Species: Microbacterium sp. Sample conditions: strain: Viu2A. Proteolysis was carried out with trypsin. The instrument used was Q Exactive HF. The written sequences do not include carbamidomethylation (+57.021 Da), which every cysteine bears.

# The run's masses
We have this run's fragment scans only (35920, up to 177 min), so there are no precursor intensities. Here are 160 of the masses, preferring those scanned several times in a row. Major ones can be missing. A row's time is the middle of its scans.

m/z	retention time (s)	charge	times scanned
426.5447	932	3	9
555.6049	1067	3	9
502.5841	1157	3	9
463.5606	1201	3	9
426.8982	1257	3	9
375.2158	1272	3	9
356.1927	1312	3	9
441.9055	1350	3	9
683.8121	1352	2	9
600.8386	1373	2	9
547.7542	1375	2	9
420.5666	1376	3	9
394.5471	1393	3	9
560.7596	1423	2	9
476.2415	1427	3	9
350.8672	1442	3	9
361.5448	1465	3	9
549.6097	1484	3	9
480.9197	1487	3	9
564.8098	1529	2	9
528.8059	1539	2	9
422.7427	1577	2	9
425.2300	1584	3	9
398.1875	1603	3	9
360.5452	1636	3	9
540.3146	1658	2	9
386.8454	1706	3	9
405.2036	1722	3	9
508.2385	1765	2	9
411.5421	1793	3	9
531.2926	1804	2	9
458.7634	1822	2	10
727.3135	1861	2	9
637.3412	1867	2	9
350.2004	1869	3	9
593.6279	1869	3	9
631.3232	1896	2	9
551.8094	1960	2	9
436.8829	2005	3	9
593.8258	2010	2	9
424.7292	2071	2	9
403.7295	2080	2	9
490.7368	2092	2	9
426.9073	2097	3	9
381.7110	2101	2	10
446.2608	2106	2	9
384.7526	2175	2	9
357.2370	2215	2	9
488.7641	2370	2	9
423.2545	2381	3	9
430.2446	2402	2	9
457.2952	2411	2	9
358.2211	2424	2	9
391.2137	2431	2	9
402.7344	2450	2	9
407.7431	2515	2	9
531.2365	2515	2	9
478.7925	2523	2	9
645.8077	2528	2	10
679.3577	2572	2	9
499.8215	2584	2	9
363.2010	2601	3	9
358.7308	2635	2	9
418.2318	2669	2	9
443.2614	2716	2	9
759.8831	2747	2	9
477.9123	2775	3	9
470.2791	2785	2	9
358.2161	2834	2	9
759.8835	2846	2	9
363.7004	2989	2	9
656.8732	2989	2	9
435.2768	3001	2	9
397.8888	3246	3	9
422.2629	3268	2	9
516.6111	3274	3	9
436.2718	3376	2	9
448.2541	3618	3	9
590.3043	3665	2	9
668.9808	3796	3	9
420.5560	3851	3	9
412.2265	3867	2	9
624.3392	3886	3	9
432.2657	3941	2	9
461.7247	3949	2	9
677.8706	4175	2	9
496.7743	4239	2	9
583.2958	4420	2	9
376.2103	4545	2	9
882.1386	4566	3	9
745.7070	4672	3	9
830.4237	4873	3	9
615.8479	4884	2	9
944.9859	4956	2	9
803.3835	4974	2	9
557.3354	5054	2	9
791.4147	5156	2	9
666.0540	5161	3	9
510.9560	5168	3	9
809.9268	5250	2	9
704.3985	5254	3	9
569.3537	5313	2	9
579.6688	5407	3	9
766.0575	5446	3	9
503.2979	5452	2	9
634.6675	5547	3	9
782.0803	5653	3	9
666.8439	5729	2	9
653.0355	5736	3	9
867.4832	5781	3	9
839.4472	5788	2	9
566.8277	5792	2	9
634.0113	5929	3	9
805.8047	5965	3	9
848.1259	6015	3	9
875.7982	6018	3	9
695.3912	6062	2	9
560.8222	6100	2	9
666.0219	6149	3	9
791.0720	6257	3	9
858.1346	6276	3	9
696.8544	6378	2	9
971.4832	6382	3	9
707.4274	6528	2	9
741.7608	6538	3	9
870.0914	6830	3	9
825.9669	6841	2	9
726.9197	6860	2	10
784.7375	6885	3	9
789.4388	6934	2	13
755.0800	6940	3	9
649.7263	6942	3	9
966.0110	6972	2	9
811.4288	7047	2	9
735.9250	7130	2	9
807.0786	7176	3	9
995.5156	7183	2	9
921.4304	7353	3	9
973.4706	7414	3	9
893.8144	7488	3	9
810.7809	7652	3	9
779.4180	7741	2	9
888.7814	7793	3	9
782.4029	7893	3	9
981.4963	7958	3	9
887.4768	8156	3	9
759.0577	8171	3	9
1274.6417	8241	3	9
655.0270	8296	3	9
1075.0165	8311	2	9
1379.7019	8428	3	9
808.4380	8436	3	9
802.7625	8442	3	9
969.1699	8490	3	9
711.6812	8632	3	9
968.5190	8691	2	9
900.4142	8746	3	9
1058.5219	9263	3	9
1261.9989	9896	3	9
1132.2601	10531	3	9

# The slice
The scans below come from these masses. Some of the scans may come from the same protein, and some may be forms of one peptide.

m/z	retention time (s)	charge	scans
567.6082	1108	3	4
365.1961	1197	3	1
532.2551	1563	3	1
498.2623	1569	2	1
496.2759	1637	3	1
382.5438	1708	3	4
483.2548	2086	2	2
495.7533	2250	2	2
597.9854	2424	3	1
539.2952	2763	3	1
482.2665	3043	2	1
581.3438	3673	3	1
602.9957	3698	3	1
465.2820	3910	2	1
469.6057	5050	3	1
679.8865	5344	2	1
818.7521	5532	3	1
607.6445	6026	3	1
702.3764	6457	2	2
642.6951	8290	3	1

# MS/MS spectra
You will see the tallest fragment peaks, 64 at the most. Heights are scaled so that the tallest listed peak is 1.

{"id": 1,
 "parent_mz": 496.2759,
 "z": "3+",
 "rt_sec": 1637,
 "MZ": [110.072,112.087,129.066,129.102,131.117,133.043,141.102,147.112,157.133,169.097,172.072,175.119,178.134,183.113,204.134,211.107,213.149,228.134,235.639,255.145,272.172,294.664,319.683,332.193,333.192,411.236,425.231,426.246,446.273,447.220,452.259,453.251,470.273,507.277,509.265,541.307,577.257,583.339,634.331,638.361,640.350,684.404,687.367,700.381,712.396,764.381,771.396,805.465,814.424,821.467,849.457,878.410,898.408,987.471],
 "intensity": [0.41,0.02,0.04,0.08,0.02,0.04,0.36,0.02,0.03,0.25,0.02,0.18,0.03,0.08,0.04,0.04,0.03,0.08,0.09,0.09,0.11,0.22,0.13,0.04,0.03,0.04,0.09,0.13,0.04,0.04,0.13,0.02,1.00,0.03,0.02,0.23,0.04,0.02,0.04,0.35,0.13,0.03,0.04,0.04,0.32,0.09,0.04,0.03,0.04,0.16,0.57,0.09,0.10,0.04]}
Peaks accounted for: 175.119 [y1 +R]; 272.172 [y2 +P]; 541.307 [y5 +APT]; 638.361 [y6 +P]; 319.683 [y6^2]; 687.367 [y12^2]; 470.273 [b4]; 235.639 [b4^2]; 712.396 [b6 +VE[Methyl]]; 849.457 [b7 +H]; 425.231 [b7^2]; 255.145 [y2-NH3]; 452.259 [b4-H2O]; 157.133 [a2]; 684.404 [a6]; 141.102 [int. PA-CO]; 169.097 [int. PA]; 110.072 [immonium H]; 112.087 [immonium R-NH3]
Candidate sequences:
- IAERVE[Methyl]HPAPTPR, speculative, 30%
- IAE[Methyl]RVEHPAPTPR, speculative, 30%
- IAER[Methyl]VEHPAPTPR, speculative, 30%
The fragments leave the site open.

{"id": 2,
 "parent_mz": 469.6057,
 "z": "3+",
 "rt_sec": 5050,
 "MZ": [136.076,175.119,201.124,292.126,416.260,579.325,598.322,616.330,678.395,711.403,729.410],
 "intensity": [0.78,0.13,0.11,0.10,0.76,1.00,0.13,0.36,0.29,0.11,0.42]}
Peaks accounted for: 175.119 [y1 +R]; 416.260 [y4 +GAL]; 579.325 [y5 +Y]; 678.395 [y6 +V]; 616.330 [b6]; 729.410 [b7 +I]; 598.322 [b6-H2O]; 711.403 [b7-H2O]; 201.124 [int. SL]; 136.076 [immonium Y]
Candidate sequences:
- KSLAESIVYGALR, good, 90%

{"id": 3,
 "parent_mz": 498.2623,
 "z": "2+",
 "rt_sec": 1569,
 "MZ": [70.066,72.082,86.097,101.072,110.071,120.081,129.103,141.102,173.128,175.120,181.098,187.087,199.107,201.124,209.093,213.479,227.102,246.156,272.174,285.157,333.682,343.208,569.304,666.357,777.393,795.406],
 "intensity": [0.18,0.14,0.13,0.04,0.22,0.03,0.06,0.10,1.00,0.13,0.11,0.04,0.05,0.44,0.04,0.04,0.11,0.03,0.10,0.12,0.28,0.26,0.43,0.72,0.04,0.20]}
Peaks accounted for: 175.120 [y1 +R]; 246.156 [y2 +A]; 343.208 [y3 +P]; 569.304 [y5 +PE]; 285.157 [y5^2]; 666.357 [y6 +P]; 333.682 [y6^2]; 795.406 [y7 +E]; 201.124 [b2 +TV]; 777.393 [y7-H2O]; 173.128 [a2]; 199.107 [int. EP-CO]; 209.093 [int. EP-H2O]; 227.102 [int. EP]; 70.066 [immonium P]; 72.082 [immonium V]
Candidate sequences:
- TVEPPEPAR, firm, 99%

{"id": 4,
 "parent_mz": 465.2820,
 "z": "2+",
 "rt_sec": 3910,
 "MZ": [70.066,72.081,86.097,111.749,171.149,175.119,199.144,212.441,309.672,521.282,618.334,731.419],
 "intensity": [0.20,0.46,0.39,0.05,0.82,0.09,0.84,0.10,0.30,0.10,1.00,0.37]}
Peaks accounted for: 175.119 [y1 +R]; 521.282 [y4 +QAF]; 618.334 [y5 +P]; 309.672 [y5^2]; 731.419 [y6 +L]; 199.144 [b2 +VV]; 171.149 [a2]; 70.066 [immonium P]; 72.081 [immonium V]; 86.097 [immonium L/I]
Candidate sequences:
- VVLPQAFR, firm, 99%

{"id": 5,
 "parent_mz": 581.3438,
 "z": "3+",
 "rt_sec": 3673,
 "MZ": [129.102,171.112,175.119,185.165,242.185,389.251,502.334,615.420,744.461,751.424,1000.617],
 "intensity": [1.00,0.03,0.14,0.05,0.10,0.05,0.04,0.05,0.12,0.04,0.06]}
Peaks accounted for: 175.119 [y1 +R]; 389.251 [y3 +TI]; 502.334 [y4 +L]; 615.420 [y5 +L]; 744.461 [y6 +E]; 1000.617 [y9 +GAK]; 242.185 [b2 +LK]
Candidate sequences:
- LKVADNTGAKELLTIR, good, 90%

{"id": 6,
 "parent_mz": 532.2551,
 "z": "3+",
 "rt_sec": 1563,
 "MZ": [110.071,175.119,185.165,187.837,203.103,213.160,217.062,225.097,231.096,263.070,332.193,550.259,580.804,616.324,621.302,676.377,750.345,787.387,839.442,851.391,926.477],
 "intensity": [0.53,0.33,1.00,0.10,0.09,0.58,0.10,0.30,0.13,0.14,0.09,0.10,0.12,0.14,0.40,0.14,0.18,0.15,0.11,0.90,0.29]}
Peaks accounted for: 175.119 [y1 +R]; 580.804 [y10^2]; 616.324 [y11^2 +A]; 263.070 [b2 +M[Oxidation]D]
Candidate sequences:
- M[Oxidation]DTANLTREETAAR, good, 90%

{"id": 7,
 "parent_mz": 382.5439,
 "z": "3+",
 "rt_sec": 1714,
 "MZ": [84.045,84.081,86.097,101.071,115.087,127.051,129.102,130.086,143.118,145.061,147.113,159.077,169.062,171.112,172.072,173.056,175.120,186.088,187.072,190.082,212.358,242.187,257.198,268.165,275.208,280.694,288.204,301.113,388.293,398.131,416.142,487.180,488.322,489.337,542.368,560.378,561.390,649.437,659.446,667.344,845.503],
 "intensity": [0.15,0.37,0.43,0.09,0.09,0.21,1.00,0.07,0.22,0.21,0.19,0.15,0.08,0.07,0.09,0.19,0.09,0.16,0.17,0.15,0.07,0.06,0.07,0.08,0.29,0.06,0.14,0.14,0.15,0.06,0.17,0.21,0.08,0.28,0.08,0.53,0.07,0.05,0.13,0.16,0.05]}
Peaks accounted for: 147.113 [y1 +K]; 275.208 [y2 +K]; 388.293 [y3 +L]; 489.337 [y4 +T]; 560.378 [y5 +A]; 280.694 [y5^2]; 659.446 [y6 +V]; 845.503 [y8 +DA]; 173.056 [b2 +N[Deamidated]G]; 301.113 [b3 +Q]; 416.142 [b4 +D]; 487.180 [b5 +A]; 129.102 [y1-H2O]; 130.086 [y1-NH3]; 257.198 [y2-H2O]; 542.368 [y5-H2O]; 398.131 [b4-H2O]; 145.061 [a2]; 143.118 [int. AV-CO]; 159.077 [int. DA-CO]; 171.112 [int. AV]; 186.088 [int. GQ]; 187.072 [int. DA]; 242.187 [int. LK]; 84.045 [immonium Q-NH3]; 84.081 [immonium K-NH3]; 86.097 [immonium L/I]; 101.071 [immonium Q]
Candidate sequences:
- N[Deamidated]GQDAVATLKK, good, 95%

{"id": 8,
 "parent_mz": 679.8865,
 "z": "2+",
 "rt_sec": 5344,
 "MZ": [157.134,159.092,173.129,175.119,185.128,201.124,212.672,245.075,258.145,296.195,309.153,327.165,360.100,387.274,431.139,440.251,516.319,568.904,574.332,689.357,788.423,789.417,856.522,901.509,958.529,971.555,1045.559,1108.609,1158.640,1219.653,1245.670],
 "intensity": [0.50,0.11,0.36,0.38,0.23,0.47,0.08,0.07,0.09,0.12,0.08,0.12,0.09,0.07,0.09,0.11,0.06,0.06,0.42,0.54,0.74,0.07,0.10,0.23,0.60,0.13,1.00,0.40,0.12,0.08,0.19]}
Peaks accounted for: 175.119 [y1 +R]; 574.332 [y5]; 689.357 [y6 +D]; 788.423 [y7 +V]; 901.509 [y8 +L]; 958.529 [y9 +G]; 1045.559 [y10 +S]; 1158.640 [y11 +L]; 1245.670 [y12 +S]; 201.124 [b2 +IS]; 296.195 [b3-H2O]; 440.251 [b5-H2O]; 173.129 [a2]; 258.145 [int. LSG]
Candidate sequences:
- ISLSGLVDSNVVR, firm, 99%
Likely interfering peptide: IADEDAWQHDVQIELVR [z=3] - 185.128 [b2]; 387.274 [y3]; 856.522 [y7]; 971.555 [y8]; 1108.609 [y9]

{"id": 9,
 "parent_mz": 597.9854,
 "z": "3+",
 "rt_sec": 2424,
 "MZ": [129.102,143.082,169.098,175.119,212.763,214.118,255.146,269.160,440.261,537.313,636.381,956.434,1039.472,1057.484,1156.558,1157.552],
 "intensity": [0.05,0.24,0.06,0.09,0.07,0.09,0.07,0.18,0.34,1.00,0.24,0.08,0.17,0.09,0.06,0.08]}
Peaks accounted for: 175.119 [y1 +R]; 440.261 [y4 +PAP]; 537.313 [y5 +P]; 269.160 [y5^2]; 636.381 [y6 +V]; 143.082 [b2 +AA]; 214.118 [b3 +A]; 956.434 [b10]; 1057.484 [b11 +T]; 1156.558 [b12 +V]; 255.146 [y2-NH3]; 1039.472 [b11-H2O]; 169.098 [int. PA]; 1157.552 [b12 isotope]
Candidate sequences:
- AAAAVDRDGETVVPPAPR, good, 90%

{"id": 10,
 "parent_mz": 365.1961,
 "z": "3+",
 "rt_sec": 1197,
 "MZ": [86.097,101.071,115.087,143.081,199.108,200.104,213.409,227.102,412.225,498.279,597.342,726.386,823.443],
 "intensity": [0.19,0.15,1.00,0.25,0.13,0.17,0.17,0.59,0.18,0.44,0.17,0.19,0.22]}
Peaks accounted for: 498.279 [y4]; 597.342 [y5 +V]; 726.386 [y6 +E]; 823.443 [y7 +P]; 412.225 [y7^2]; 143.081 [b2 +AA]; 200.104 [b3 +G]; 115.087 [a2]; 199.108 [int. PE-CO]; 227.102 [int. PE]
Candidate sequences:
- AAGAPEVHVSR, firm, 99%

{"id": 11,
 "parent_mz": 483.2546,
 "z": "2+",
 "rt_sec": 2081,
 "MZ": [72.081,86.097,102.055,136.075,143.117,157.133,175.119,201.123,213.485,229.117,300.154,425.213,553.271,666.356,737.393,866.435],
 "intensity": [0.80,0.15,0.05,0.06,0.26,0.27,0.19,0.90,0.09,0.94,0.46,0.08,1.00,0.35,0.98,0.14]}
Peaks accounted for: 175.119 [y1 +R]; 425.213 [y3 +YS]; 553.271 [y5 +GA]; 666.356 [y6 +I]; 737.393 [y7 +A]; 866.435 [y8 +E]; 229.117 [b2 +VE]; 300.154 [b3 +A]; 201.123 [a2]; 72.081 [immonium V]; 86.097 [immonium L/I]; 102.055 [immonium E]; 136.075 [immonium Y]
Candidate sequences:
- VEAIGAYSR, firm, 99%

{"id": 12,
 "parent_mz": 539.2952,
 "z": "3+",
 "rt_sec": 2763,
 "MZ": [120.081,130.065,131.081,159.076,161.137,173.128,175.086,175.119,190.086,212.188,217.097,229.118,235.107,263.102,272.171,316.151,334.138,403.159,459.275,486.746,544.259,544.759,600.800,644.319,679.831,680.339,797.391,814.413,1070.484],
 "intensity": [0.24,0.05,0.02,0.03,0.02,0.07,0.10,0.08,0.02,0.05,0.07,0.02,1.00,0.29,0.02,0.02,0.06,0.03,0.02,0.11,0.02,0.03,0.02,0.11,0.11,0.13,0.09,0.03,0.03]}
Peaks accounted for: none
Candidate sequences: none found

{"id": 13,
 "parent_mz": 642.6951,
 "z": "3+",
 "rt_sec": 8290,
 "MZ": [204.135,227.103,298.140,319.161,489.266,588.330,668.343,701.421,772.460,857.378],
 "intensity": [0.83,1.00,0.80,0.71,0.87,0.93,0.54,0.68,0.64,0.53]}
Peaks accounted for: 204.135 [y2 +GK]; 319.161 [y3 +D]; 489.266 [y5 +GL]; 588.330 [y6 +V]; 701.421 [y7 +L]; 772.460 [y8 +A]; 227.103 [int. PE]; 298.140 [int. PEA]
Candidate sequences:
- GFIQQAVPEALALVGLDGK, good, 90%

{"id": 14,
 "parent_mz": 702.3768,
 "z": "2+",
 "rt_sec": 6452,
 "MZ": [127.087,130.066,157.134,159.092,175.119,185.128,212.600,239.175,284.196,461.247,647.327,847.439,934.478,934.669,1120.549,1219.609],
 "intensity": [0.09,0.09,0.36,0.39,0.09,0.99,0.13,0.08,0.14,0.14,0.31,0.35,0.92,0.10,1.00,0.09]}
Peaks accounted for: 175.119 [y1 +R]; 461.247 [y4 +NAT]; 647.327 [y5 +W]; 847.439 [y7 +SL]; 934.478 [y8 +S]; 1120.549 [y9 +W]; 1219.609 [y10 +V]; 185.128 [b2 +AL]; 284.196 [b3 +V]; 157.134 [a2]; 159.092 [immonium W]
Candidate sequences:
- ALVWSSLWNATR, firm, 99%

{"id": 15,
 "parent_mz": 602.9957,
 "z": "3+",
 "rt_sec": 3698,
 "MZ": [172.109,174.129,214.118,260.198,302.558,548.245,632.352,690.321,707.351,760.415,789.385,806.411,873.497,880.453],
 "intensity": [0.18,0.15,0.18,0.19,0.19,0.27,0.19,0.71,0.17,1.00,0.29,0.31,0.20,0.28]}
Peaks accounted for: 260.198 [y2 +IK]; 632.352 [y6]; 760.415 [y8 +GA]; 873.497 [y9 +L]; 707.351 [b7]; 806.411 [b8 +V]; 548.245 [b5-NH3]; 690.321 [b7-NH3]; 789.385 [b8-NH3]; 172.109 [a2]
Candidate sequences:
- QAIDHAAVQLGAGESVIK, good, 90%

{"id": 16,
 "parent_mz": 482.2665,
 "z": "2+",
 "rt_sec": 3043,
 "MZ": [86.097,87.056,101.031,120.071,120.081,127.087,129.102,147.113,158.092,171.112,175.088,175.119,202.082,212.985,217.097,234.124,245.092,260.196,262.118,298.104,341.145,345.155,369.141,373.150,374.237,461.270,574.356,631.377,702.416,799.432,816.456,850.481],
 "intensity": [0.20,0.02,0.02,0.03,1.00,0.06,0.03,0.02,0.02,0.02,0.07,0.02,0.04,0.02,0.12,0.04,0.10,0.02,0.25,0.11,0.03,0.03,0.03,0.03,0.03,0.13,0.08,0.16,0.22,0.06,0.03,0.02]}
Peaks accounted for: 147.113 [y1 +K]; 260.196 [y2 +L]; 374.237 [y3 +N]; 461.270 [y4 +S]; 574.356 [y5 +L]; 631.377 [y6 +G]; 702.416 [y7 +A]; 816.456 [y8 +N]; 262.118 [b2 +FN]; 129.102 [y1-H2O]; 799.432 [y8-NH3]; 245.092 [b2-NH3]; 373.150 [b4-NH3]; 234.124 [a2]; 171.112 [int. GL]; 202.082 [int. SN]; 86.097 [immonium L/I]; 87.056 [immonium N]; 120.081 [immonium F]
Candidate sequences:
- FNAGLSNLK, firm, 99%

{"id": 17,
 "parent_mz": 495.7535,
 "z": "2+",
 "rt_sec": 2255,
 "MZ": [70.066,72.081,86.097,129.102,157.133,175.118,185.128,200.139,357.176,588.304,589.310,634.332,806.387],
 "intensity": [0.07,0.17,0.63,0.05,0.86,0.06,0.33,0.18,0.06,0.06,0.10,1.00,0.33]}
Peaks accounted for: 175.118 [y1 +R]; 634.332 [y5]; 185.128 [b2 +AL]; 357.176 [b4 +GD]; 157.133 [a2]; 70.066 [immonium P]; 86.097 [immonium L/I]
Candidate sequences:
- ALGDPAQYR, good, 90%

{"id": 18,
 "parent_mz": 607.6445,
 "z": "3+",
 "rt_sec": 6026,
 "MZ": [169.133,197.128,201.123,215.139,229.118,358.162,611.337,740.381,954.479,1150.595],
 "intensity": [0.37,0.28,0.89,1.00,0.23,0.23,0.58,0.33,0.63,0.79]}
Peaks accounted for: 611.337 [y4]; 740.381 [y5 +E]; 954.479 [y7 +DV]; 1150.595 [y9 +PV]; 358.162 [b3 +EID]; 215.139 [a2]; 169.133 [int. PV-CO]; 197.128 [int. PV]; 201.123 [int. ID-CO]; 229.118 [int. ID]
Candidate sequences:
- EIDIEAPVDVEWLHR, good, 90%

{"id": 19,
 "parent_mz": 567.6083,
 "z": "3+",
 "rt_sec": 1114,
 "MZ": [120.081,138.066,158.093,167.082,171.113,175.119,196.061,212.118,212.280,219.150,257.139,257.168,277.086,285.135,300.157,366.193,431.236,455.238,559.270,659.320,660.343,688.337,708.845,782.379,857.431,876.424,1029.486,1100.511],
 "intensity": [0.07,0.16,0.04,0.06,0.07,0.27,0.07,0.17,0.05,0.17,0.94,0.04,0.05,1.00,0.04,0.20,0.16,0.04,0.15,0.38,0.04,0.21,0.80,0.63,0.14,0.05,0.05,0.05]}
Peaks accounted for: 175.119 [y1 +R]; 431.236 [y3 +QQ]; 688.337 [y5 +QE]; 559.270 [y9^2]; 708.845 [y12^2 +VAE]; 782.379 [y13^2 +F]; 285.135 [b2 +HF]; 455.238 [b4 +VA]; 158.093 [y1-NH3]; 1100.511 [y9-NH3]; 366.193 [b3-H2O]; 257.139 [a2]; 171.113 [int. VA]; 300.157 [int. VAE]; 120.081 [immonium F]
Candidate sequences:
- HFVAEASRDQEQQR, firm, 99%

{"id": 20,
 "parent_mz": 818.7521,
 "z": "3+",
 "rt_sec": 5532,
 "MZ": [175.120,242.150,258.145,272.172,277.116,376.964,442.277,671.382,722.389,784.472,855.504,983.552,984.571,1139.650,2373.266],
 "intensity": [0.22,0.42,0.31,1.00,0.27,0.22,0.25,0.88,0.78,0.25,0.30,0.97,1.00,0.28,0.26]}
Peaks accounted for: 175.120 [y1 +R]; 272.172 [y2 +P]; 442.277 [y4 +GI]; 671.382 [y7 +AAS]; 784.472 [y8 +I]; 855.504 [y9 +A]; 983.552 [y11 +GA]; 1139.650 [y13 +GV]; 722.389 [b7]; 258.145 [int. SGI]
Candidate sequences:
- HIDTAAIYGNEEGVGAAIAASGIPR picked at isotope +1, fair, 80%
- HIDTAAIYGN[Deamidated]EEGVGAAIAASGIPR, speculative, 5%
The 1 Da shift has two readings: isotope or deamidation.

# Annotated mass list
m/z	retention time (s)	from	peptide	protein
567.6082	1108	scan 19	HFVAEASRDQEQQR	a variant or close relative of pepN
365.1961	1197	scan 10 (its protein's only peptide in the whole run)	AAGAPEVHVSR	SDR family oxidoreductase (A0AAD3ZXL1) (rests on one peptide)
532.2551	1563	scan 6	M[Oxidation]DTANLTREETAAR	pepN
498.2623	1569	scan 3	TVEPPEPAR	a variant or close relative of ftsE
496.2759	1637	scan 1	IAERVE[Methyl]HPAPTPR (site uncertain)	16S rRNA (Uracil(1498)-N(3))-methyltransferase (A0ACD4BAR1)
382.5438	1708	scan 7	N[Deamidated]GQDAVATLKK	rpsG
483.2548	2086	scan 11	VEAIGAYSR	pepN
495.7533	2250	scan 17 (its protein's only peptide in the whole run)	ALGDPAQYR	Na+/H+ antiporter subunit E (A0ACD4B6K7) (rests on one peptide)
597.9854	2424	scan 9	AAAAVDRDGETVVPPAPR	ftsE
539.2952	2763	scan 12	unassigned	-
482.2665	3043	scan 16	FNAGLSNLK	ABC transporter permease subunit (A0AAD3X0I1)
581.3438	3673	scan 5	LKVADNTGAKELLTIR	rplN
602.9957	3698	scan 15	QAIDHAAVQLGAGESVIK	4-amino-4-deoxychorismate lyase (A0A4Y4B5S8)
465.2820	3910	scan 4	VVLPQAFR	ABC transporter permease subunit (A0AAD3X0I1)
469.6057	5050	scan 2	KSLAESIVYGALR	rpsG
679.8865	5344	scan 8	ISLSGLVDSNVVR	pepN
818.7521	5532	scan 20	HIDTAAIYGNEEGVGAAIAASGIPR picked at isotope +1 (uncertain)	2,5-diketo-D-gluconic acid reductase (A0A4Y4B5M7)
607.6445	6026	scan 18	EIDIEAPVDVEWLHR	mxcB
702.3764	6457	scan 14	ALVWSSLWNATR	pepN
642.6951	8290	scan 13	GFIQQAVPEALALVGLDGK	ftsE

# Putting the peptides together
- Scans 2 and 7: 2 peptides of 30S ribosomal protein S7 (rpsG, A0ACD4B4C4, Microbacterium maritypicum). These scans cover residues 36-48 and 54-64 of its 156 residues.
- Scans 3, 9 and 13: 3 peptides of Cell division ATP-binding protein FtsE (ftsE, A0A4Y4B7T2, Microbacterium maritypicum) or of its close relatives.
- Scans 4 and 16: 2 peptides of ABC transporter permease subunit (F6W70_11665, A0AAD3X0I1, Microbacterium maritypicum). These scans cover residues 245-253 and 412-419 of its 492 residues.
- Scans 6, 8, 11, 14 and 19: 5 peptides of Aminopeptidase N (pepN, A0AAD3X676, Microbacterium maritypicum) or of its close relatives.